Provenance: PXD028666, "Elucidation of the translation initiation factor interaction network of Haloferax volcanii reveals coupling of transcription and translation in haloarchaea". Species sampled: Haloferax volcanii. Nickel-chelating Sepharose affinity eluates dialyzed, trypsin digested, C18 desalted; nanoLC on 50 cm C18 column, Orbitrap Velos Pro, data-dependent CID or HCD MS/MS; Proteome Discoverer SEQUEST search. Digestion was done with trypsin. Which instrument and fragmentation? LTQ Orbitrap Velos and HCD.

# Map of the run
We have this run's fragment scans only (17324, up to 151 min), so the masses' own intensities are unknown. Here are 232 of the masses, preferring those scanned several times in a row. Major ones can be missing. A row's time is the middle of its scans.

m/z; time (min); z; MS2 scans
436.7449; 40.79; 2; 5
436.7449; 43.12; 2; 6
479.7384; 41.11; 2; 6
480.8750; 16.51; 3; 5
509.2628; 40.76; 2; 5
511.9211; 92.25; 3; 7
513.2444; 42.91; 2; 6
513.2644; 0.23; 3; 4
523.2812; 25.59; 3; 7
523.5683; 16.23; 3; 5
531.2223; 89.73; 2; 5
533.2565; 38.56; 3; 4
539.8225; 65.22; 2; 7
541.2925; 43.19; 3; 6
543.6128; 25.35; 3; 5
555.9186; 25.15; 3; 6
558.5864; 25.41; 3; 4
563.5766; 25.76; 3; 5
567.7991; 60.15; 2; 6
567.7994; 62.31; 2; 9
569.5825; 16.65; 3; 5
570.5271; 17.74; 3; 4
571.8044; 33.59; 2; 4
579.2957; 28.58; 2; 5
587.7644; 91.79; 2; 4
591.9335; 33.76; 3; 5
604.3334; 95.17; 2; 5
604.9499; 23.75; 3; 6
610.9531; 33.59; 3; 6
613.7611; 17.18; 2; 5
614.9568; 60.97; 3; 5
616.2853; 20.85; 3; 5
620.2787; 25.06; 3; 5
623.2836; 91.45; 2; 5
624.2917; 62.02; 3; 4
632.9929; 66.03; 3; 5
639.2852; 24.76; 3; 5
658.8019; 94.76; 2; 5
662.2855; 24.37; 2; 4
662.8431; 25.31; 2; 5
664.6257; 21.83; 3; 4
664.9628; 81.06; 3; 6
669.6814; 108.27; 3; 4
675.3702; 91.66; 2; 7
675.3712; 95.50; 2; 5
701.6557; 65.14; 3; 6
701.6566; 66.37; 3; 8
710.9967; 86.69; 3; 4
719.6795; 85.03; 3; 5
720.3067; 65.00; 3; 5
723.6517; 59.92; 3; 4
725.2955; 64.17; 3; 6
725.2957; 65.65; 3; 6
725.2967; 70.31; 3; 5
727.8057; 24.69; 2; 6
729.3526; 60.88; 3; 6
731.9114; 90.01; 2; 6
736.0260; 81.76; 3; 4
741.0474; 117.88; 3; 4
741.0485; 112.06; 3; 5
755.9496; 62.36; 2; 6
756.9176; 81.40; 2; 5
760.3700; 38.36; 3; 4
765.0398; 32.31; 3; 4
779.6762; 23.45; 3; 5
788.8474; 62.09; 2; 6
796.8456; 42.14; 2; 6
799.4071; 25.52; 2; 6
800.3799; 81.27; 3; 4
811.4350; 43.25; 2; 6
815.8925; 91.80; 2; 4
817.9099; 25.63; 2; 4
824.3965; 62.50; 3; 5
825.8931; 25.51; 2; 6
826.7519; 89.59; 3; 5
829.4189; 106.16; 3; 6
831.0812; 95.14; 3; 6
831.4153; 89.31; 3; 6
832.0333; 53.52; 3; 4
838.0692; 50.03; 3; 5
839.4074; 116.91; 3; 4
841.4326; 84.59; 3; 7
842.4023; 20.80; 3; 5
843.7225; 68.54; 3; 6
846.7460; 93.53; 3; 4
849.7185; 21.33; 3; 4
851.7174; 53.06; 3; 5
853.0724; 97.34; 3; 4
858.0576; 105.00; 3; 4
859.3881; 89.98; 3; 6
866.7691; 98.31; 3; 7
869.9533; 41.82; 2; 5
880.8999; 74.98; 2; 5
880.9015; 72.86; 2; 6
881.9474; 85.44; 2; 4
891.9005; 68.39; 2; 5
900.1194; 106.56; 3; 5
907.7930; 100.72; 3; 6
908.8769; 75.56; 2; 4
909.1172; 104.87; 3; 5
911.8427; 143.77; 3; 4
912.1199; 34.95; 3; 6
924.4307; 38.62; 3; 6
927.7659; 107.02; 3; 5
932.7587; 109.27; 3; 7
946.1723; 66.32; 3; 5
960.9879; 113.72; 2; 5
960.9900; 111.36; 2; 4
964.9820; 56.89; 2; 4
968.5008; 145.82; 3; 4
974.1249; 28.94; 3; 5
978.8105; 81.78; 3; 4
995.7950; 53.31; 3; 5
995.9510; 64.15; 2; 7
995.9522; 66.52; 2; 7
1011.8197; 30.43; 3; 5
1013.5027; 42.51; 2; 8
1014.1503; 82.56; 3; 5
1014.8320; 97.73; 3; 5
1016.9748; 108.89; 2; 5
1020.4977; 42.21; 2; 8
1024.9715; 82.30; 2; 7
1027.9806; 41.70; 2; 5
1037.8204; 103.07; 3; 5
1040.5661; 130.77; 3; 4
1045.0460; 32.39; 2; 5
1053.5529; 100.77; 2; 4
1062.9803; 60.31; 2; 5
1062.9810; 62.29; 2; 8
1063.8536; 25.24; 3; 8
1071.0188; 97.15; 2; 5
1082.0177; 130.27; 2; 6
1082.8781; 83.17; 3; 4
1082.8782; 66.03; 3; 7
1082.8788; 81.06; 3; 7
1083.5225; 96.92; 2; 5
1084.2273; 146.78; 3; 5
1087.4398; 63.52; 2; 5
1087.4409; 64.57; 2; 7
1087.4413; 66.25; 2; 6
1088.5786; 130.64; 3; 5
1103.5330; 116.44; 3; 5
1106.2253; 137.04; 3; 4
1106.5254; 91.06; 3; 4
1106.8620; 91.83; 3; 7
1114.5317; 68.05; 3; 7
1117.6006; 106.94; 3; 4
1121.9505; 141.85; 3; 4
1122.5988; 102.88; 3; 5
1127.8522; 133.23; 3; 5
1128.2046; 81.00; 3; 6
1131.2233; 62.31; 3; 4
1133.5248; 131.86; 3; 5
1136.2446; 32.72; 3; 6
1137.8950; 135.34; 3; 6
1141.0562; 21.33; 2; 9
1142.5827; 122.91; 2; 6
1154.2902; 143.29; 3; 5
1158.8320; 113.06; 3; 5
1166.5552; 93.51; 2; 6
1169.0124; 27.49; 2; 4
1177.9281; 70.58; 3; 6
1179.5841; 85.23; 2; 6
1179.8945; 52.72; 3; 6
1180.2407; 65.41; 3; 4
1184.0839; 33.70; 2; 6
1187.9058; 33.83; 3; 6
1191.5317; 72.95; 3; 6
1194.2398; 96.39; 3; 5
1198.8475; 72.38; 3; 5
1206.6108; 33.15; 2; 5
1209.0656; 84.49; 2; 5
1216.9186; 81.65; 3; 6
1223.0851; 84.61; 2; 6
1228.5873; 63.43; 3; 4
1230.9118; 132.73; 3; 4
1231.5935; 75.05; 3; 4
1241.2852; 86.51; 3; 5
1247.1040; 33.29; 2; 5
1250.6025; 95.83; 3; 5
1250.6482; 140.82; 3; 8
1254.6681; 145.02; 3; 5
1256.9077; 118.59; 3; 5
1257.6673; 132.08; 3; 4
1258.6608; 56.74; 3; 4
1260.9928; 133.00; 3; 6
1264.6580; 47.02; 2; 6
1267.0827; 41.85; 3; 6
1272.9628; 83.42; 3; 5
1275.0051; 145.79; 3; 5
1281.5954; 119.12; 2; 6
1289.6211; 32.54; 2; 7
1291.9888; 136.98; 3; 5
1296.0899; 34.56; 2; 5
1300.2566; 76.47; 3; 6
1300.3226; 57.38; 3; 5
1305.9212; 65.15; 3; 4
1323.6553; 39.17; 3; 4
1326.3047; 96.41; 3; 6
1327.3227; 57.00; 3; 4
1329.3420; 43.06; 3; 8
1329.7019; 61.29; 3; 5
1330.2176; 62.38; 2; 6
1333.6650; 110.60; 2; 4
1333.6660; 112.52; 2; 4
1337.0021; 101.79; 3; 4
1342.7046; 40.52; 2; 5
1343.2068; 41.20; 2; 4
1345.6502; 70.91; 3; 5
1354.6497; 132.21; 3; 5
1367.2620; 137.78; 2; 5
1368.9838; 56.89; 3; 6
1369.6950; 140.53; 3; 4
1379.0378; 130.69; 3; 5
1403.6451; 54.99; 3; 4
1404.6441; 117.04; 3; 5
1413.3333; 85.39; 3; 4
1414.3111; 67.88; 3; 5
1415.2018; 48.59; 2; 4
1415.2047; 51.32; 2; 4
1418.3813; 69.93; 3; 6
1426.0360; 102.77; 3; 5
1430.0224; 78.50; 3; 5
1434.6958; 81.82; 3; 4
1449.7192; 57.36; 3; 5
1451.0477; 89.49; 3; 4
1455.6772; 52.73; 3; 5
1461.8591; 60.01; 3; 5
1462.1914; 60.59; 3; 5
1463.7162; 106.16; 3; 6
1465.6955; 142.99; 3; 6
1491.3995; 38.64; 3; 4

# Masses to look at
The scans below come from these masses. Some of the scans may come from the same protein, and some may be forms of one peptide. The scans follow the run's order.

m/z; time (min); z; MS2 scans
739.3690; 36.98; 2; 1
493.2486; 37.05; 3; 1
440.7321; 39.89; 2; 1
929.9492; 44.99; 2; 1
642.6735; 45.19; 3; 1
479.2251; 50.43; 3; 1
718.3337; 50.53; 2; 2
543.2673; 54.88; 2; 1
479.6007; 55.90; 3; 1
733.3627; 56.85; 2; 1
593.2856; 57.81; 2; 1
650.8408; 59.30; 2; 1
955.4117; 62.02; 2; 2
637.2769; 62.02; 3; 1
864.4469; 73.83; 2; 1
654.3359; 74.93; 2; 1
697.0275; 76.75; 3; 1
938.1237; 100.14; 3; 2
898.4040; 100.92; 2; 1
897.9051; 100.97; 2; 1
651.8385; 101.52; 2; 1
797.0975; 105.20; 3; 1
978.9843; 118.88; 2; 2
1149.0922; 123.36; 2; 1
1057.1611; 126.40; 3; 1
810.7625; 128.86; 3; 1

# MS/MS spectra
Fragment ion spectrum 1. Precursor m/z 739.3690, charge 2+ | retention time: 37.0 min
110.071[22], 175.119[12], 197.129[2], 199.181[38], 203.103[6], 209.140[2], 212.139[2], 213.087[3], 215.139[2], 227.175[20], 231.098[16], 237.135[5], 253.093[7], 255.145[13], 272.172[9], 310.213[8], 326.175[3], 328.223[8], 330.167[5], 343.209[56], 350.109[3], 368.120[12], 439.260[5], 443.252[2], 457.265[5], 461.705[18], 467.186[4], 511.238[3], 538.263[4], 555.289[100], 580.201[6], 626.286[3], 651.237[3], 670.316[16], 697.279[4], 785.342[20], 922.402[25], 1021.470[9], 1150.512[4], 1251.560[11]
Peak annotations: y1 +R = 175.119 | y2 +P = 272.172 | y3 +A = 343.209 | y5 +PD = 555.289 | y6 +D = 670.316 | y7 +D = 785.342 | y8 +H = 922.402 | y8^2+ = 461.705 | y9 +V = 1021.470 | y9^2+ = 511.238 | y10 +E = 1150.512 | y11 +T = 1251.560 | y11^2+ = 626.286 | b2 +LI = 227.175 | b3 +T = 328.223 | b4 +E = 457.265 | y2-NH3 = 255.145 | y5-NH3 = 538.263 | b3-H2O = 310.213 | b4-H2O = 439.260 | a2 = 199.181 | int(IT-H2O) = 197.129 | int(TE-CO) = 203.103 | int(VH-CO) = 209.140 | int(DP) = 213.087 | int(IT) = 215.139 | int(TE) = 231.098 | int(VH) = 237.135 | int(HD) = 253.093 | int(TEV) = 330.167 | int(HDD) = 368.120 | int(ITEV) = 443.252 | int(VHDD) = 467.186 | H immonium = 110.071
Possible identities:
1. LITEVHDDPDAPR	99%
From: S1 RNA-binding domain-containing protein (JK352_11595, A0A8T5CZ79)

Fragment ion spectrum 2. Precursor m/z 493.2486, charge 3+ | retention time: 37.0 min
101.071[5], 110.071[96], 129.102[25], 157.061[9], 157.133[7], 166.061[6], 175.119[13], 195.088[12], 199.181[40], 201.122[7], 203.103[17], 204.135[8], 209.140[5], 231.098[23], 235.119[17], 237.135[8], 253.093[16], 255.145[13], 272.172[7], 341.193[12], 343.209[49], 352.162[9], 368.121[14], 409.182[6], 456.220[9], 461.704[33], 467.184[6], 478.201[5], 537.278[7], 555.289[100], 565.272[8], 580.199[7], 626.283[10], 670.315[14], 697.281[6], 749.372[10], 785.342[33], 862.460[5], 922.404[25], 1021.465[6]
The same neutral mass as scan 1, at another charge and at about the same time. Recurring here: that scan's y3, y5, y6, y7, y8, y8^2+, y9 and y11^2+.
Peak annotations: y1 +R = 175.119 | y2 +P = 272.172 | y3 +A = 343.209 | y5 +PD = 555.289 | y6 +D = 670.315 | y7 +D = 785.342 | y8 +H = 922.404 | y8^2+ = 461.704 | y9 +V = 1021.465 | y11^2+ +TE = 626.283 | y2-NH3 = 255.145 | y5-H2O = 537.278 | a2 = 199.181 | int(TE-CO) = 203.103 | int(VH-CO) = 209.140 | int(TE) = 231.098 | int(VH) = 237.135 | int(HD) = 253.093 | int(VHD) = 352.162 | int(HDD) = 368.121 | H immonium = 110.071
Possible identities:
1. LITEVHDDPDAPR	99%
From: S1 RNA-binding domain-containing protein (JK352_11595, A0A8T5CZ79)

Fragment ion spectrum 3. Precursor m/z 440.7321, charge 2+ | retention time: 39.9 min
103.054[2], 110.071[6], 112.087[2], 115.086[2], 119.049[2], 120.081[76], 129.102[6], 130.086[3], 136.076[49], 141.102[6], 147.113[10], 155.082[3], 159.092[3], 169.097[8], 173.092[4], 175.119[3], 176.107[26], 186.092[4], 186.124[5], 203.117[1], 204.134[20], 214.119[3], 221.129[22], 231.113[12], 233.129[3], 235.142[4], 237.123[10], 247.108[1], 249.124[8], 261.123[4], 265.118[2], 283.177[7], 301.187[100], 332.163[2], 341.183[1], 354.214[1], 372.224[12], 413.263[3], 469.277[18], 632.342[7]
Peak annotations: y1 +K = 147.113 | y2 +G = 204.134 | y3 +P = 301.187 | y4 +A = 372.224 | y5 +P = 469.277 | y5^2+ = 235.142 | y6 +Y = 632.342 | b2 +FT = 249.124 | y1-H2O = 129.102 | y1-NH3 = 130.086 | y2-H2O = 186.124 | y3-H2O = 283.177 | y4-H2O = 354.214 | b2-H2O = 231.113 | a2 = 221.129 | int(PA-CO) = 141.102 | int(PG) = 155.082 | int(PA) = 169.097 | int(YP-CO) = 233.129 | int(TY-CO) = 237.123 | int(TY-H2O) = 247.108 | int(YP) = 261.123 | int(TY) = 265.118 | int(YPA) = 332.163 | F immonium = 120.081 | Y immonium = 136.076
Possible identities:
1. FTYPAPGK	99%
From: S1 RNA-binding domain-containing protein (JK352_11595, A0A8T5CZ79)

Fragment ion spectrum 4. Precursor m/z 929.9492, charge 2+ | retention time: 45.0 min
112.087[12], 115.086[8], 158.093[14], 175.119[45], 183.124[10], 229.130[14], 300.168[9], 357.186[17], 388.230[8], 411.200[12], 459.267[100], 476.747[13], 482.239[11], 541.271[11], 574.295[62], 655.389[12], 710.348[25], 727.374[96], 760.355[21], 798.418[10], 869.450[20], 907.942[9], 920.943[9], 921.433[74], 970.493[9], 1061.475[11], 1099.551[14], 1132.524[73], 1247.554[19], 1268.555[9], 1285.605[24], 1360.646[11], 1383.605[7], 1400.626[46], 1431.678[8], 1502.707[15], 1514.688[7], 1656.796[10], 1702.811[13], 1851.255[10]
Peak annotations: y1 +R = 175.119 | y4 +AAA = 388.230 | y5 +A = 459.267 | y6 +D = 574.295 | y8 +AD = 760.355 | y11 +ATE = 1061.475 | y12 +A = 1132.524 | y13 +D = 1247.554 | y14 +I = 1360.646 | y15 +A = 1431.678 | y16 +A = 1502.707 | y18 +AE = 1702.811 | b3 +RAE = 357.186 | b7 = 727.374 | b8 +A = 798.418 | b9 +A = 869.450 | b10 +T = 970.493 | b11 +E = 1099.551 | b13 +AD = 1285.605 | b14 +D = 1400.626 | y1-NH3 = 158.093 | y2-NH3 = 229.130 | y3-NH3 = 300.168 | b4-NH3 = 411.200 | b5-NH3 = 482.239 | b7-NH3 = 710.348 | b10-H2O^2+ = 476.747 | b11-H2O^2+ = 541.271 | b13-NH3 = 1268.555 | b14-NH3 = 1383.605 | precursor-H2O^2+ = 920.943 | precursor-NH3^2+ = 921.433 | R-NH3 immonium = 112.087
Possible identities:
1. RAEAAIDAATEADDAAAAR	75%

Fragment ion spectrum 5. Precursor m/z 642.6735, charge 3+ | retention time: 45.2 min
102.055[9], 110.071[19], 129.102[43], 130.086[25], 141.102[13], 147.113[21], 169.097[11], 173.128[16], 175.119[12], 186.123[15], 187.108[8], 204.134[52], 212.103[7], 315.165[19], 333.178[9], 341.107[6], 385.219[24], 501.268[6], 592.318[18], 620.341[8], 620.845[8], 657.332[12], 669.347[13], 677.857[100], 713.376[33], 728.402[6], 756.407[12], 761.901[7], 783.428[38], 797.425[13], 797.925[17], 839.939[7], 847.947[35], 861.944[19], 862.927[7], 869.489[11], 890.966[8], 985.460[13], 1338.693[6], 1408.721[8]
Peak annotations: y1 +K = 147.113 | y2 +G = 204.134 | y3 +E = 333.178 | y5 +PA = 501.268 | b3 +RLD = 385.219 | b6 +GTN = 657.332 | b7 +V = 756.407 | b8 +L = 869.489 | b11^2+ +VRD = 620.341 | b12^2+ +D = 677.857 | b13^2+ +A = 713.376 | b14^2+ +P = 761.901 | b15^2+ +A = 797.425 | b16^2+ +E = 861.944 | y1-H2O = 129.102 | y1-NH3 = 130.086 | y2-H2O = 186.123 | y2-NH3 = 187.108 | y3-H2O = 315.165 | b12-NH3^2+ = 669.347 | b13-NH3 = 1408.721 | a7 = 728.402 | int(AP-CO) = 141.102 | int(AP) = 169.097 | E immonium = 102.055 | b11^2+ M+1 = 620.845 | b15^2+ M+1 = 797.925
Possible identities:
1. RLDGTNVLVRDDAPAEGK	99%
From: Dihydroxyacetone kinase subunit DhaK (dhaK, A0A8T5CY34)

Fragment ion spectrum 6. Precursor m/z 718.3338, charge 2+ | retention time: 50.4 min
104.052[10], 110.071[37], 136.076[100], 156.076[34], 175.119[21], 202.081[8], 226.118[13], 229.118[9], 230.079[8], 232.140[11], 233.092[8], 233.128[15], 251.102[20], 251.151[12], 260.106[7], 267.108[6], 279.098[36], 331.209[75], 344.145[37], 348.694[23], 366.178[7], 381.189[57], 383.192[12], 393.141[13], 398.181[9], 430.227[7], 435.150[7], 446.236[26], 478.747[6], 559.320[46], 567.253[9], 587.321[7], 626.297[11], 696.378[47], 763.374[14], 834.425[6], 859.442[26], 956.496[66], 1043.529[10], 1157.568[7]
Peak annotations: y1 +R = 175.119 | y2 +G = 232.140 | y3 +V = 331.209 | y4 +D = 446.236 | y5 +L = 559.320 | y6 +H = 696.378 | y6^2+ = 348.694 | y7 +Y = 859.442 | y7^2+ = 430.227 | y8 +P = 956.496 | y8^2+ = 478.747 | y9 +S = 1043.529 | y10 +N = 1157.568 | b2 +YD = 279.098 | b3 +N = 393.141 | a2 = 251.102 | int(NS) = 202.081 | int(DN) = 230.079 | int(HL) = 251.151 | int(HLD) = 366.178 | int(PYH) = 398.181 | int(PYHLD) = 626.297 | H immonium = 110.071 | Y immonium = 136.076
Possible identities:
1. YDNSPYHLDVGR	99%
From: Uncharacterized protein (JK351_19910, A0A8T5CTK7)
Probable co-eluting peptide: IDDMQAPVGEPQH [z=2] - y1 = 156.076 | b2 = 229.118 | b3 = 344.145 | y3 = 381.189 | y5 = 567.253 | y7 = 763.374

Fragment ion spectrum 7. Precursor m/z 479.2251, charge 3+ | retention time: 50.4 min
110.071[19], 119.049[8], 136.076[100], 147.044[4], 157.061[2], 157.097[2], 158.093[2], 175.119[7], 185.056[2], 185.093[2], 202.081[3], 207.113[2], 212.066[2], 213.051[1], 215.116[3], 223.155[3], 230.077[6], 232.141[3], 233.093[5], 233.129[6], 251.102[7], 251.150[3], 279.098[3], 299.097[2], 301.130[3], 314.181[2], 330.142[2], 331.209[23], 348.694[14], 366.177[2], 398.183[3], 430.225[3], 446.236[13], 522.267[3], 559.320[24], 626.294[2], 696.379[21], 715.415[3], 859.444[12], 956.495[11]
Same neutral mass as scan 6, in a different charge state and at about the same time. Shared peaks include that scan's y3, y4, y5, y6, y6^2+, y7, y7^2+ and y8.
Peak annotations: y1 +R = 175.119 | y2 +G = 232.141 | y3 +V = 331.209 | y4 +D = 446.236 | y5 +L = 559.320 | y6 +H = 696.379 | y6^2+ = 348.694 | y7 +Y = 859.444 | y7^2+ = 430.225 | y8 +P = 956.495 | y9^2+ +S = 522.267 | b2 +YD = 279.098 | y1-NH3 = 158.093 | y2-NH3 = 215.116 | y3-NH3 = 314.181 | a2 = 251.102 | int(VG) = 157.097 | int(SP) = 185.093 | int(NS) = 202.081 | int(HL-CO) = 223.155 | int(DN) = 230.077 | int(HL) = 251.150 | int(YH) = 301.130 | int(HLD) = 366.177 | int(PYH) = 398.183 | int(PYHLD) = 626.294 | H immonium = 110.071 | Y immonium = 136.076
Possible identities:
1. YDNSPYHLDVGR	99%
From: Uncharacterized protein (JK351_19910, A0A8T5CTK7)

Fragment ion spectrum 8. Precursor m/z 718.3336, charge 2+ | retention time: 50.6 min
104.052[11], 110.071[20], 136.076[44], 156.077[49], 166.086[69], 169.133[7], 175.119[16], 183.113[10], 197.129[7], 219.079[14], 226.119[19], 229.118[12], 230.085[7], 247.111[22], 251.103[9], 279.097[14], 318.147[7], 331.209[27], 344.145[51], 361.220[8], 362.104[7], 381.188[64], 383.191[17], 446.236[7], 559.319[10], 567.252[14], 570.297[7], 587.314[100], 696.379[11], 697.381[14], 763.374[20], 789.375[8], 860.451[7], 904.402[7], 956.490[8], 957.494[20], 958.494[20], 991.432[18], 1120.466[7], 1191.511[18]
Same precursor as scan 6 and at about the same time. The peaks in common include scan 6's b2, y1, y3, y4, y5, y6 and y8.
Peak annotations: y1 +R = 175.119 | y3 +VG = 331.209 | y4 +D = 446.236 | y5 +L = 559.319 | y6 +H = 696.379 | y8 +PY = 956.490 | b2 +YD = 279.097 | a2 = 251.103 | H immonium = 110.071 | Y immonium = 136.076
Possible identities:
1. YDNSPYHLDVGR	99%
From: Uncharacterized protein (JK351_19910, A0A8T5CTK7)
Probable co-eluting peptide: IDDMQAPVGEPQH [z=2] - y1 = 156.077 | b2 = 229.118 | b3 = 344.145 | y3 = 381.188 | y5 = 567.252 | y7 = 763.374

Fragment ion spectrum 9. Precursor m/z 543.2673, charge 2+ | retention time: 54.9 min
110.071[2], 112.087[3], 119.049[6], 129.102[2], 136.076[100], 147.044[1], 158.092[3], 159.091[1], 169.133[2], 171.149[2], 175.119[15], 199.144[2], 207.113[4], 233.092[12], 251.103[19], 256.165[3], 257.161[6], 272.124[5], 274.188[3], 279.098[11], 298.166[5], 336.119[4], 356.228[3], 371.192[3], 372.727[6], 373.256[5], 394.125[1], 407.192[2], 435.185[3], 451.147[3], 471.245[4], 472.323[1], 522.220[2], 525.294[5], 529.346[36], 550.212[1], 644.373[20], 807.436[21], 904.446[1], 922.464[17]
Peak annotations: y1 +R = 175.119 | y2 +V = 274.188 | y3 +V = 373.256 | y4 +V = 472.323 | y5 +G = 529.346 | y6 +D = 644.373 | y7 +Y = 807.436 | y8 +D = 922.464 | b2 +YD = 279.098 | y1-NH3 = 158.092 | y2-NH3 = 257.161 | y3-NH3 = 356.228 | y8-H2O = 904.446 | a2 = 251.103 | int(VV-CO) = 171.149 | int(VV) = 199.144 | int(GVV) = 256.165 | int(DGV) = 272.124 | int(YDG) = 336.119 | int(DGVV) = 371.192 | int(DYD) = 394.125 | int(YDGV) = 435.185 | int(DYDG) = 451.147 | R-NH3 immonium = 112.087 | Y immonium = 136.076
Possible identities:
1. YDYDGVVVR	99%
From: Ribonuclease P protein component 3 (rnp3, A0A8T5D078)

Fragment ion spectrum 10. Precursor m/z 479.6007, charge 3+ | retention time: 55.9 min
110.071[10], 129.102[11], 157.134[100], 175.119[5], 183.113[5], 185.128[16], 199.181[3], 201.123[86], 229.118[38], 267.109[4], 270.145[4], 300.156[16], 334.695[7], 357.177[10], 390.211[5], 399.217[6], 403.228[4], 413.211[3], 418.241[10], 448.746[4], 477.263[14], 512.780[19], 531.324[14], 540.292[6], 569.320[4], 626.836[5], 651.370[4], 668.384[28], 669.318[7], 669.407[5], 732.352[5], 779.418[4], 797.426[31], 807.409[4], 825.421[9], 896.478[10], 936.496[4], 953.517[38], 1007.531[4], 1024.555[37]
Peak annotations: y3 +RDK = 418.241 | y4 +I = 531.324 | y5 +H = 668.384 | y5^2+ = 334.695 | y6 +E = 797.426 | y6^2+ = 399.217 | y8 +GV = 953.517 | y8^2+ = 477.263 | y9 +A = 1024.555 | y9^2+ = 512.780 | y10^2+ +L = 569.320 | y11^2+ +D = 626.836 | b2 +AI = 185.128 | b3 +D = 300.156 | y1-H2O = 129.102 | y6-H2O = 779.418 | y6-H2O^2+ = 390.211 | y8-NH3 = 936.496 | y9-NH3 = 1007.531 | a2 = 157.134 | int(ID-CO) = 201.123 | int(ID) = 229.118 | int(EH) = 267.109 | int(DLAG) = 357.177 | H immonium = 110.071
Possible identities:
1. AIDLAGVEHIRDK	99%
From: Cobalamin import ATP-binding protein BtuD (FQA18_10455, A0A558GAB9)

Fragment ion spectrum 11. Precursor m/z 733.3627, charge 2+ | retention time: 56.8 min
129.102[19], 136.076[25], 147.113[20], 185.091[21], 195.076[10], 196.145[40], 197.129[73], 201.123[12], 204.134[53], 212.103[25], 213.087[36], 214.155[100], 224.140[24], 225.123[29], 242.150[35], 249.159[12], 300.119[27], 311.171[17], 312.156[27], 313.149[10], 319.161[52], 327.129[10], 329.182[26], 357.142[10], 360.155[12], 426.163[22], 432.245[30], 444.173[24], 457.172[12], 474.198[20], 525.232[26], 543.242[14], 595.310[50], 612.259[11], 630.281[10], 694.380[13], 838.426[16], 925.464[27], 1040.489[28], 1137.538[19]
Peak annotations: y1 +K = 147.113 | y2 +G = 204.134 | y3 +D = 319.161 | y4 +L = 432.245 | y5 +Y = 595.310 | y6 +V = 694.380 | y8 +GS = 838.426 | y9 +S = 925.464 | y10 +D = 1040.489 | y11 +P = 1137.538 | b2 +QL = 242.150 | b3 +S = 329.182 | y1-H2O = 129.102 | b2-H2O = 224.140 | b2-NH3 = 225.123 | b3-H2O = 311.171 | b3-NH3 = 312.156 | a2 = 214.155 | int(SP) = 185.091 | int(LS) = 201.123 | int(PD) = 213.087 | int(SPD) = 300.119 | int(PDSG) = 357.142 | int(PDSGS) = 444.173 | int(PDSGSV) = 543.242 | Y immonium = 136.076
Possible identities:
1. QLSPDSGSVYLDGK	99%
From: Cobalamin import ATP-binding protein BtuD (FQA18_10455, A0A558GAB9)

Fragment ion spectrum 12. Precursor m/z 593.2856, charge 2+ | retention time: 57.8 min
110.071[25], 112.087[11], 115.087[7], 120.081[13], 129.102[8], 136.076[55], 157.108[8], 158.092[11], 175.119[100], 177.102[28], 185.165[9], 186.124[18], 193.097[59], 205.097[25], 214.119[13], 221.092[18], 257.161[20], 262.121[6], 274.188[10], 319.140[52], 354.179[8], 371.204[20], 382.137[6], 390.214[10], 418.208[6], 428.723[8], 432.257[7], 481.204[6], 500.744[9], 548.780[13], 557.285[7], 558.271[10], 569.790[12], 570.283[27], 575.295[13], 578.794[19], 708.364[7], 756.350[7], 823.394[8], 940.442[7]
Peak annotations: nothing assigned
Possible identities: no peptide assigned

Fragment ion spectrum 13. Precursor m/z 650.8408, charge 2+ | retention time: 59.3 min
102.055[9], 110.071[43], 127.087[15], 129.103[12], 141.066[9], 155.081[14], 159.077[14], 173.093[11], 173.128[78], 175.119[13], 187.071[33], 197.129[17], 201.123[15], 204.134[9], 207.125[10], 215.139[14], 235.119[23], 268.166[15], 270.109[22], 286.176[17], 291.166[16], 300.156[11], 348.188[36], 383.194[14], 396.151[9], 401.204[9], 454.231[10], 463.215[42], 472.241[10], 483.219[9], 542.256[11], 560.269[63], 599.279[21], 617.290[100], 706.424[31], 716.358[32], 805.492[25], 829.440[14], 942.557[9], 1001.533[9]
Peak annotations: y2 +GK = 204.134 | y3 +S = 291.166 | y4 +G = 348.188 | y5 +N[+0.9840] = 463.215 | y6 +P = 560.269 | y7 +G = 617.290 | y8 +V = 716.358 | y9 +L = 829.440 | y11 +TA = 1001.533 | b2 +GE = 187.071 | b3 +I = 300.156 | b4 +T = 401.204 | b5 +A = 472.241 | y1-H2O = 129.103 | y6-H2O = 542.256 | y7-H2O = 599.279 | b4-H2O = 383.194 | b5-H2O = 454.231 | a2 = 159.077 | int(GP-CO) = 127.087 | int(GP) = 155.081 | int(TA) = 173.093 | int(IT-H2O) = 197.129 | int(IT) = 215.139 | int(ITA-H2O) = 268.166 | int(GPN[+0.9840]) = 270.109 | int(ITA) = 286.176 | E immonium = 102.055
Possible identities:
1. GEITALVGPN[+0.9840]GSGK	98%
From: Cobalamin import ATP-binding protein BtuD (FQA18_10455, A0A558GAB9)

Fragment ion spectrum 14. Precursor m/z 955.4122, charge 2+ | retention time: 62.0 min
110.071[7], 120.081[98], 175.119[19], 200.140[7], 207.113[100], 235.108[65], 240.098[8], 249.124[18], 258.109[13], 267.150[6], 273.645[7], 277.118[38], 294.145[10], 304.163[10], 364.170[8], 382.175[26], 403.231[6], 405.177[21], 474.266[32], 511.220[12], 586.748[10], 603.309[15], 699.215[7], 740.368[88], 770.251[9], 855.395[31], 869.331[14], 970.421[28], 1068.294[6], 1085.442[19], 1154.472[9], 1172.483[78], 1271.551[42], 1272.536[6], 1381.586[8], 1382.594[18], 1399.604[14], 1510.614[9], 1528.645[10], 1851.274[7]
Peak annotations: y1 +R = 175.119 | y2 +E = 304.163 | y3 +V = 403.231 | y4 +A = 474.266 | y5 +E = 603.309 | y6 +H = 740.368 | y7 +D = 855.395 | y8 +D = 970.421 | y9 +D = 1085.442 | y10 +S = 1172.483 | y10^2+ = 586.748 | y11 +V = 1271.551 | y12 +Q = 1399.604 | y13 +E = 1528.645 | b2 +SF = 235.108 | b3 +F = 382.175 | b4 +E = 511.220 | y10-H2O = 1154.472 | y12-H2O = 1381.586 | y12-NH3 = 1382.594 | b3-H2O = 364.170 | a2 = 207.113 | int(EQ-H2O) = 240.098 | int(FE-CO) = 249.124 | int(EQ) = 258.109 | int(FE) = 277.118 | int(FEQ) = 405.177 | H immonium = 110.071 | F immonium = 120.081
Possible identities:
1. SFFEQVSDDDHEAVER	99%
From: Cobalamin import ATP-binding protein BtuD (FQA18_10455, A0A558GAB9)

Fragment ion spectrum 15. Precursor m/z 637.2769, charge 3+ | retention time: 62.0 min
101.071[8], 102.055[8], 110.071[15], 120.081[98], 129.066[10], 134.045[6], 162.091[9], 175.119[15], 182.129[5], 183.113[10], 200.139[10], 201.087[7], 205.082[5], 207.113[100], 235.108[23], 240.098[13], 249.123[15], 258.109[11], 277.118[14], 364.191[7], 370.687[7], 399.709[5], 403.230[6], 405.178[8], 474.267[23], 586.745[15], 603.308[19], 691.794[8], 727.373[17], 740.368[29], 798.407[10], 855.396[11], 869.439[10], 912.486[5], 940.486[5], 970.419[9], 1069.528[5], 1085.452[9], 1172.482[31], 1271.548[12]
The same neutral mass as scan 14, at another charge and at about the same time. The peaks in common include that scan's y5, y6, y7, y8, y9, y10, y10^2+ and y11.
Peak annotations: y1 +R = 175.119 | y3 +VE = 403.230 | y4 +A = 474.267 | y5 +E = 603.308 | y6 +H = 740.368 | y6^2+ = 370.687 | y7 +D = 855.396 | y8 +D = 970.419 | y9 +D = 1085.452 | y10 +S = 1172.482 | y10^2+ = 586.745 | y11 +V = 1271.548 | b2 +SF = 235.108 | y12-NH3^2+ = 691.794 | a2 = 207.113 | int(EA) = 201.087 | int(EQ-H2O) = 240.098 | int(FE-CO) = 249.123 | int(EQ) = 258.109 | int(FE) = 277.118 | int(FEQ) = 405.178 | Q immonium = 101.071 | E immonium = 102.055 | H immonium = 110.071 | F immonium = 120.081
Possible identities:
1. SFFEQVSDDDHEAVER	99%
From: Cobalamin import ATP-binding protein BtuD (FQA18_10455, A0A558GAB9)

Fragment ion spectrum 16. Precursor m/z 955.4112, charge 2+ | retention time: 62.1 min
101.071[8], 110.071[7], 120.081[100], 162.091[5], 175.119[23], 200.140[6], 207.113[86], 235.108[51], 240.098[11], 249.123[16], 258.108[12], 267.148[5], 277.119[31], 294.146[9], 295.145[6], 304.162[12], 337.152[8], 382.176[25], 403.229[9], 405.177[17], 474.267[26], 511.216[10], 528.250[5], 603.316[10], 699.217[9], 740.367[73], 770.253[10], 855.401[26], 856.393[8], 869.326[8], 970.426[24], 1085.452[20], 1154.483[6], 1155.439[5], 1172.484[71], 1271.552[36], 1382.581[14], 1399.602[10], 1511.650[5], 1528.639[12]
Same neutral mass as scan 15, in a different charge state and at about the same time. Shared peaks include scan 15's y4, y5, y6, y7, y8, y9, y10 and y11.
Peak annotations: y1 +R = 175.119 | y2 +E = 304.162 | y3 +V = 403.229 | y4 +A = 474.267 | y5 +E = 603.316 | y6 +H = 740.367 | y7 +D = 855.401 | y8 +D = 970.426 | y9 +D = 1085.452 | y10 +S = 1172.484 | y11 +V = 1271.552 | y12 +Q = 1399.602 | y13 +E = 1528.639 | b2 +SF = 235.108 | b3 +F = 382.176 | b4 +E = 511.216 | y10-H2O = 1154.483 | y10-NH3 = 1155.439 | y12-NH3 = 1382.581 | y13-NH3 = 1511.650 | a2 = 207.113 | int(EQ-H2O) = 240.098 | int(FE-CO) = 249.123 | int(EQ) = 258.108 | int(FF-CO) = 267.148 | int(FE) = 277.119 | int(FF) = 295.145 | int(FEQ) = 405.177 | Q immonium = 101.071 | H immonium = 110.071 | F immonium = 120.081
Possible identities:
1. SFFEQVSDDDHEAVER	99%
From: Cobalamin import ATP-binding protein BtuD (FQA18_10455, A0A558GAB9)

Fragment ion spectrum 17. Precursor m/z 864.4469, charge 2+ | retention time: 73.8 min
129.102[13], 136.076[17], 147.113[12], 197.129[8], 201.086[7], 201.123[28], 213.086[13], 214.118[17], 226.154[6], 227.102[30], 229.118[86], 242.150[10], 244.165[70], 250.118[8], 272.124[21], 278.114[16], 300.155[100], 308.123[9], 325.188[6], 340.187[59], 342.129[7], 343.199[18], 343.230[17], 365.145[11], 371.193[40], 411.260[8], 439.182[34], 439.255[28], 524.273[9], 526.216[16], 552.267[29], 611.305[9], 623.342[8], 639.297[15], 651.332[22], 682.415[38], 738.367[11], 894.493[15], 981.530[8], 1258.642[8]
Peak annotations: y1 +K = 147.113 | y2 +P = 244.165 | y6 = 682.415 | y8 +PD = 894.493 | y9 +S = 981.530 | y11 +NY = 1258.642 | b2 +VE = 229.118 | b3 +A = 300.155 | b4 +A = 371.193 | y1-H2O = 129.102 | y2-H2O = 226.154 | a2 = 201.123 | a4 = 343.199 | int(VP) = 197.129 | int(EA) = 201.086 | int(PD) = 213.086 | int(VN) = 214.118 | int(PE) = 227.102 | int(AAV) = 242.150 | int(NY-CO) = 250.118 | int(EAA) = 272.124 | int(NY) = 278.114 | int(PEI) = 340.187 | int(DPE) = 342.129 | int(NYS) = 365.145 | int(PDPE) = 439.182 | int(PEIV) = 439.255 | int(PDPEI) = 552.267 | int(PDPEIV) = 651.332 | Y immonium = 136.076
Possible identities:
1. VEAAVNYSPDPEIVPK	99%
From: Cobalamin import ATP-binding protein BtuD (FQA18_10455, A0A558GAB9)

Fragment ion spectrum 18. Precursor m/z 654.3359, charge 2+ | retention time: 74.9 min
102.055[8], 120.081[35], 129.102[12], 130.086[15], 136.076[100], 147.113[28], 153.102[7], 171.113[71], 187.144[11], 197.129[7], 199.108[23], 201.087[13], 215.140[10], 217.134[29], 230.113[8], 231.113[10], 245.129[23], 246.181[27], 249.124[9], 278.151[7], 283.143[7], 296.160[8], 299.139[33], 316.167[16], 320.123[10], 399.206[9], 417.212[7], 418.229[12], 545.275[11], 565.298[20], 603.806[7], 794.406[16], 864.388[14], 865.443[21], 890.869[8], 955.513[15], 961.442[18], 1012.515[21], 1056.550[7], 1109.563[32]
Peak annotations: y1 +K = 147.113 | y2 +V = 246.181 | y4 +GD = 418.229 | y5 +F = 565.298 | y7 +TQ = 794.406 | y8 +A = 865.443 | y9 +F = 1012.515 | y10 +P = 1109.563 | y11^2+ +P = 603.806 | b2 +TP = 199.108 | b3 +P = 296.160 | y1-H2O = 129.102 | y1-NH3 = 130.086 | b3-H2O = 278.151 | a2 = 171.113 | int(PF-CO) = 217.134 | int(TQ) = 230.113 | int(PF) = 245.129 | int(PFA) = 316.167 | int(FGD) = 320.123 | int(PFAT) = 417.212 | int(PFATQ) = 545.275 | F immonium = 120.081
Possible identities:
1. TPPFATQFGDVK	99%
From: 3-methyl-2-oxobutanoate hydroxymethyltransferase (panB, A0A8T5CJI1)

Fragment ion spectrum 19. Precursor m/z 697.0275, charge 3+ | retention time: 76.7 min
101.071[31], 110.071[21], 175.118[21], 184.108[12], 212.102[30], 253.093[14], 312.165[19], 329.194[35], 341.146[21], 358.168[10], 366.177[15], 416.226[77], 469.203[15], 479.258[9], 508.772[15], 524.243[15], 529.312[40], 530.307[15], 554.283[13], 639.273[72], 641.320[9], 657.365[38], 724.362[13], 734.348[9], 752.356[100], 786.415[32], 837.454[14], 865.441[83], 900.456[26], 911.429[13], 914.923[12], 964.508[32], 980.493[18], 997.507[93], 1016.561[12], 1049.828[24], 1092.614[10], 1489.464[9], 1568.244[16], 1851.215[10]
Peak annotations: y1 +R = 175.118 | y3 +PG = 329.194 | y4 +S = 416.226 | y5 +I = 529.312 | y6 +Q = 657.365 | y7 +E = 786.415 | y8 +N = 900.456 | y9 +P = 997.507 | b5 = 524.243 | b6 +D = 639.273 | b7 +L = 752.356 | b8 +L = 865.441 | b9 +V = 964.508 | y3-NH3 = 312.165 | y10-H2O^2+ = 554.283 | b7-H2O = 734.348 | a7 = 724.362 | int(PN-CO) = 184.108 | int(PN) = 212.102 | int(HD) = 253.093 | int(PNE) = 341.146 | int(LHD) = 366.177 | int(QPNE) = 469.203 | int(LHDL) = 479.258 | Q immonium = 101.071 | H immonium = 110.071
Possible identities:
1. SGELHDLLVQPNEQISPGR	99%
From: PRC-barrel domain-containing protein (FQA18_03100, A0A558GE89)

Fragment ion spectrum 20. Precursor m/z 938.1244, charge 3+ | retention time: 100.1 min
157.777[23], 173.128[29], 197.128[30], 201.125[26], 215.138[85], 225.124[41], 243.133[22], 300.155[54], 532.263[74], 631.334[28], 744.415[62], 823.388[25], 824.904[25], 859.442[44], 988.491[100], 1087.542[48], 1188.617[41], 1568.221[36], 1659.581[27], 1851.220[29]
Peak annotations: y4 = 532.263 | y5 +V = 631.334 | y6 +L = 744.415 | y7 +D = 859.442 | y8 +E = 988.491 | y9 +V = 1087.542 | y10 +T = 1188.617 | b2 +EL = 243.133 | b3 +G = 300.155 | b2-H2O = 225.124 | a2 = 215.138 | int(LS-CO) = 173.128 | int(LS) = 201.125
Possible identities:
1. ELGMLSQQHDSPTSLTVEDLVYHGR	90%
From: Cobalamin import ATP-binding protein BtuD (FQA18_10455, A0A558GAB9)

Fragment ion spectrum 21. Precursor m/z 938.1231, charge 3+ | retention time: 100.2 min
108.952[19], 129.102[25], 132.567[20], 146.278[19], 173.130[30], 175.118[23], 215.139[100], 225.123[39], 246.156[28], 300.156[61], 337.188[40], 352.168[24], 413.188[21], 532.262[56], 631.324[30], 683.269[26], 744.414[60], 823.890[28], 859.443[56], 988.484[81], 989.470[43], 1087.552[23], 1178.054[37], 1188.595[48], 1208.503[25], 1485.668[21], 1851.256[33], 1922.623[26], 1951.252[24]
The same precursor as scan 20 and at about the same time. Recurring here: that scan's b3, y4, y6, y7, y8, y9 and y10.
Peak annotations: y1 +R = 175.118 | y4 +YHG = 532.262 | y6 +LV = 744.414 | y7 +D = 859.443 | y8 +E = 988.484 | y9 +V = 1087.552 | y10 +T = 1188.595 | b3 +ELG = 300.156 | y3-NH3 = 352.168 | b2-H2O = 225.123 | b4-H2O = 413.188 | a2 = 215.139
Possible identities:
1. ELGMLSQQHDSPTSLTVEDLVYHGR	90%
From: Cobalamin import ATP-binding protein BtuD (FQA18_10455, A0A558GAB9)

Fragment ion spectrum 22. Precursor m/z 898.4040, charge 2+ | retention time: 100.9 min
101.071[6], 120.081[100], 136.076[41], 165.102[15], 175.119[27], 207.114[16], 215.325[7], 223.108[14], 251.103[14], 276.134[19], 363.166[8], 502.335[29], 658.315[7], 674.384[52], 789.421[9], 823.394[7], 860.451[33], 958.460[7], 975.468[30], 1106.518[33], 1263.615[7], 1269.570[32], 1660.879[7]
Peak annotations: y1 +R = 175.119 | y4 +TLL = 502.335 | y6 +GD = 674.384 | y8 +AD = 860.451 | y9 +D = 975.468 | y10 +M = 1106.518 | y11 +Y = 1269.570 | b2 +YS = 251.103 | a2 = 223.108 | int(FQ) = 276.134 | int(SFQ) = 363.166 | Q immonium = 101.071 | F immonium = 120.081 | Y immonium = 136.076
Possible identities:
1. YSFQYMDADGDTLLR at M+1	99%
From: Uncharacterized protein (JK351_19910, A0A8T5CTK7)

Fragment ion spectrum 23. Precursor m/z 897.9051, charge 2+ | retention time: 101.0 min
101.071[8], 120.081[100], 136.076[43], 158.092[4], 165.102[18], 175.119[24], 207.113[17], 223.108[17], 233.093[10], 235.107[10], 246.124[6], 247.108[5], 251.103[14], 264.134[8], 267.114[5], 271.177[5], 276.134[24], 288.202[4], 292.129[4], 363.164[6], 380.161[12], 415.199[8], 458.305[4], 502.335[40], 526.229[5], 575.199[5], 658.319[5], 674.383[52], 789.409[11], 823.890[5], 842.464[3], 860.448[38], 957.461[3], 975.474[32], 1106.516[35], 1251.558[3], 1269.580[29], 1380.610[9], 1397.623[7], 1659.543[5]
Peak annotations: y1 +R = 175.119 | y2 +L = 288.202 | y4 +TL = 502.335 | y6 +GD = 674.383 | y7 +D = 789.409 | y8 +A = 860.448 | y9 +D = 975.474 | y10 +M = 1106.516 | y11 +Y = 1269.580 | b2 +YS = 251.103 | b4 +FQ = 526.229 | y1-NH3 = 158.092 | y2-NH3 = 271.177 | y9-H2O = 957.461 | y11-H2O = 1251.558 | y12-NH3 = 1380.610 | b2-H2O = 233.093 | b3-H2O = 380.161 | a2 = 223.108 | int(SF-CO) = 207.113 | int(SF) = 235.107 | int(QY-CO) = 264.134 | int(FQ) = 276.134 | int(QY) = 292.129 | int(SFQ) = 363.164 | Q immonium = 101.071 | F immonium = 120.081 | Y immonium = 136.076
Possible identities:
1. YSFQYMDADGDTLLR	99%
From: Uncharacterized protein (JK351_19910, A0A8T5CTK7)

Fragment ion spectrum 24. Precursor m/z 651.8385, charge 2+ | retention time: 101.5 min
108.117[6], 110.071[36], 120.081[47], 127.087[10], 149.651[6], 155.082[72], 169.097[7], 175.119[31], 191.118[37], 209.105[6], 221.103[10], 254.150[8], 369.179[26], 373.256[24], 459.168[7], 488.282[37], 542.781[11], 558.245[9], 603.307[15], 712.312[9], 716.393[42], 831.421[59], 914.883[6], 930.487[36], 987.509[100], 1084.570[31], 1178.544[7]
Peak annotations: y1 +R = 175.119 | y3 +VV = 373.256 | y4 +D = 488.282 | y5 +D = 603.307 | y6 +L = 716.393 | y7 +D = 831.421 | y8 +V = 930.487 | y9 +G = 987.509 | y10 +P = 1084.570 | y10^2+ = 542.781 | a2 = 191.118 | int(PG-CO) = 127.087 | int(PG) = 155.082 | int(PGV) = 254.150 | int(PGVD) = 369.179 | int(DLDD) = 459.168 | F immonium = 120.081
Possible identities:
1. AFPGVDLDDVVR	99%
From: S1 RNA-binding domain-containing protein (JK352_11595, A0A8T5CZ79)

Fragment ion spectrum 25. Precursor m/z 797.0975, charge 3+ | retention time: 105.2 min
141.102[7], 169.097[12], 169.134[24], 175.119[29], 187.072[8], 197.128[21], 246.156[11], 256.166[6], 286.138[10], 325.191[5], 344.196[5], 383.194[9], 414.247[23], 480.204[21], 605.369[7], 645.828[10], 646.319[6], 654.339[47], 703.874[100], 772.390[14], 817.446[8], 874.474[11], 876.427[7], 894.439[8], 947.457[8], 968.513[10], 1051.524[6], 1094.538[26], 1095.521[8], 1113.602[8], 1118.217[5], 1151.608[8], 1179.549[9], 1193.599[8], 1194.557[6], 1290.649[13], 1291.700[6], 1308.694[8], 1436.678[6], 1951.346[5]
Peak annotations: y1 +R = 175.119 | y5 = 605.369 | y7 +PD = 817.446 | y8 +G = 874.474 | y12 = 1308.694 | b7 = 772.390 | b9 +PV = 968.513 | b20^2+ = 1051.524
Possible identities:
1. KVQETGEPVITIGYGPDFAVLR	90%
From: S1 RNA-binding domain-containing protein (JK352_11595, A0A8T5CZ79)

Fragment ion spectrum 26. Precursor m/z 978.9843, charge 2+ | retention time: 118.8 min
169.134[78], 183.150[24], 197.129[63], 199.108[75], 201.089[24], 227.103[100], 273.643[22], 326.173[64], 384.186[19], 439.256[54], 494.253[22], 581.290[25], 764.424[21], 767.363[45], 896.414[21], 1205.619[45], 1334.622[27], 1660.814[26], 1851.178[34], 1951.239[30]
Peak annotations: y4 = 494.253 | y5 +S = 581.290 | y6 +W = 767.363 | y7 +E = 896.414 | y10 +PLV = 1205.619 | b2 +AE = 201.089 | int(EPV) = 326.173 | int(VEPL) = 439.256
Possible identities:
1. AEPEPVEPLVEWSAFEK	90%
From: S1 RNA-binding domain-containing protein (JK352_11595, A0A8T5CZ79)

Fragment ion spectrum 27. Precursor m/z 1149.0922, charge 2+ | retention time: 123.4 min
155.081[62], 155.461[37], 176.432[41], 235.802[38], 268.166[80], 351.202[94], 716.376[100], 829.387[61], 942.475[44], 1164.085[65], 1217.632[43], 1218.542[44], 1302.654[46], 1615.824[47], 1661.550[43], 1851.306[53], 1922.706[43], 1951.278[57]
Peak annotations: y7 = 716.376 | b7 = 829.387 | b8 +L = 942.475 | int(PGL) = 268.166
Possible identities:
1. VDDELKELLGAPAETPGLTVTE	60%
From: Dihydroxyacetone kinase subunit DhaK (dhaK, A0A8T5CY34), if the peptide is right

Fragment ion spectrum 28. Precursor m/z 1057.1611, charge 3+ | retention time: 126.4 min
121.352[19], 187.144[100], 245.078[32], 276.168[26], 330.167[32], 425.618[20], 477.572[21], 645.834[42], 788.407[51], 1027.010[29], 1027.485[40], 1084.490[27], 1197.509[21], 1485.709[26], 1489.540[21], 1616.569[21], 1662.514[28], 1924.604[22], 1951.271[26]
Peak annotations: y2 +TR = 276.168 | y11^2+ = 645.834 | y14^2+ +LGD = 788.407 | y19^2+ = 1027.010 | y20^2+ +D = 1084.490 | b3 +TLD = 330.167 | a2 = 187.144 | int(DE) = 245.078
Possible identities:
1. TLDELTDDVDAAYGDLGDSLDVSLDRETR	60%
From: Uncharacterized protein (FQA18_07160, A0A558GC21), if the peptide is right

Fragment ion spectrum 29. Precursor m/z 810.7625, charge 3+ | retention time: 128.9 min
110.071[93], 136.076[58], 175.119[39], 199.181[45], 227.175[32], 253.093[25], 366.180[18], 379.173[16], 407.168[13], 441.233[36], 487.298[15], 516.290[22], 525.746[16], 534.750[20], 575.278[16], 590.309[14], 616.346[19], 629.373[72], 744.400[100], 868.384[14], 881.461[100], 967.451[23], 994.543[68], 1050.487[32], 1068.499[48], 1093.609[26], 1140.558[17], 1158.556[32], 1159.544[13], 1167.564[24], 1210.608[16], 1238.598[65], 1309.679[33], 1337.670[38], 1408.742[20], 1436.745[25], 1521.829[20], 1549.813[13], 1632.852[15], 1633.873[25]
Peak annotations: y1 +R = 175.119 | y5 = 516.290 | y6 +I = 629.373 | y7 +D = 744.400 | y8 +H = 881.461 | y8^2+ = 441.233 | y9 +L = 994.543 | y10 +V = 1093.609 | b7 = 868.384 | b8 +V = 967.451 | b9 +T = 1068.499 | b9^2+ = 534.750 | b10 +V = 1167.564 | b11 +A = 1238.598 | b12 +V = 1337.670 | b13 +V = 1436.745 | b14 +L = 1549.813 | b9-H2O = 1050.487 | b9-H2O^2+ = 525.746 | b10-H2O^2+ = 575.278 | a11 = 1210.608 | a12 = 1309.679 | a13 = 1408.742 | a14 = 1521.829 | int(HD) = 253.093 | int(LHD) = 366.180 | H immonium = 110.071
Possible identities:
1. [-17.0265]-QLNEERDVTVAVVLHDIAQAAR	99%
From: Cobalamin import ATP-binding protein BtuD (FQA18_10455, A0A558GAB9)

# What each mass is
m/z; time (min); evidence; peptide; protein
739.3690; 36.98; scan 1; LITEVHDDPDAPR; S1 RNA-binding domain-containing protein (A0A8T5CZ79)
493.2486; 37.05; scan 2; LITEVHDDPDAPR; S1 RNA-binding domain-containing protein (A0A8T5CZ79)
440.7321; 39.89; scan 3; FTYPAPGK; S1 RNA-binding domain-containing protein (A0A8T5CZ79)
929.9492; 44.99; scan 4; RAEAAIDAATEADDAAAAR (uncertain); -
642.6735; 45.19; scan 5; RLDGTNVLVRDDAPAEGK; dhaK
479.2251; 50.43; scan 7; YDNSPYHLDVGR; Uncharacterized protein (A0A8T5CTK7)
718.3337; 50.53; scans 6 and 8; YDNSPYHLDVGR; Uncharacterized protein (A0A8T5CTK7)
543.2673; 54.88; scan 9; YDYDGVVVR; rnp3
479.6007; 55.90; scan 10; AIDLAGVEHIRDK; Cobalamin import ATP-binding protein BtuD (A0A558GAB9)
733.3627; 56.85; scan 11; QLSPDSGSVYLDGK; Cobalamin import ATP-binding protein BtuD (A0A558GAB9)
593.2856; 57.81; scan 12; not assigned; -
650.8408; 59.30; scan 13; GEITALVGPN[+0.9840]GSGK; Cobalamin import ATP-binding protein BtuD (A0A558GAB9)
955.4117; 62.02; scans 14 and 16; SFFEQVSDDDHEAVER; Cobalamin import ATP-binding protein BtuD (A0A558GAB9)
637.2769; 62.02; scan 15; SFFEQVSDDDHEAVER; Cobalamin import ATP-binding protein BtuD (A0A558GAB9)
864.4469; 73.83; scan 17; VEAAVNYSPDPEIVPK; Cobalamin import ATP-binding protein BtuD (A0A558GAB9)
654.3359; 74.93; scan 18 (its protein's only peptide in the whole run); TPPFATQFGDVK; panB (rests on one peptide)
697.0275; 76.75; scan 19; SGELHDLLVQPNEQISPGR; PRC-barrel domain-containing protein (A0A558GE89)
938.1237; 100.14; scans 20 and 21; ELGMLSQQHDSPTSLTVEDLVYHGR; Cobalamin import ATP-binding protein BtuD (A0A558GAB9)
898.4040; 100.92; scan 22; YSFQYMDADGDTLLR at M+1; Uncharacterized protein (A0A8T5CTK7)
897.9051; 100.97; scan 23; YSFQYMDADGDTLLR; Uncharacterized protein (A0A8T5CTK7)
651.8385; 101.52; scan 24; AFPGVDLDDVVR; S1 RNA-binding domain-containing protein (A0A8T5CZ79)
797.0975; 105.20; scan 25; KVQETGEPVITIGYGPDFAVLR; S1 RNA-binding domain-containing protein (A0A8T5CZ79)
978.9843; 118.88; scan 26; AEPEPVEPLVEWSAFEK; S1 RNA-binding domain-containing protein (A0A8T5CZ79)
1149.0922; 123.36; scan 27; VDDELKELLGAPAETPGLTVTE (uncertain); dhaK, if the peptide is right
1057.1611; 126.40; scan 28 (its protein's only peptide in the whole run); TLDELTDDVDAAYGDLGDSLDVSLDRETR (uncertain); Uncharacterized protein (A0A558GC21), if the peptide is right (rests on one peptide)
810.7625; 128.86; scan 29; [-17.0265]-QLNEERDVTVAVVLHDIAQAAR; Cobalamin import ATP-binding protein BtuD (A0A558GAB9)

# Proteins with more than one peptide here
- Scans 1, 2, 3, 24, 25 and 26: 5 peptides of S1 RNA-binding domain-containing protein (JK352_11595, A0A8T5CZ79). These scans cover residues 165-176, 218-234, 280-292, 530-537 and 546-567 of its 638 residues.
- Scans 6, 7, 8, 22 and 23: 2 peptides of Uncharacterized protein (JK351_19910, A0A8T5CTK7). These scans cover residues 38-64 of its 102 residues.
- Scans 10, 11, 13, 14, 15, 16, 17, 20, 21 and 29: 7 peptides of Cobalamin import ATP-binding protein BtuD (FQA18_10455, A0A558GAB9). These scans cover residues 65-78, 88-101, 114-138, 143-171, 220-241 and 275-290 of its 293 residues.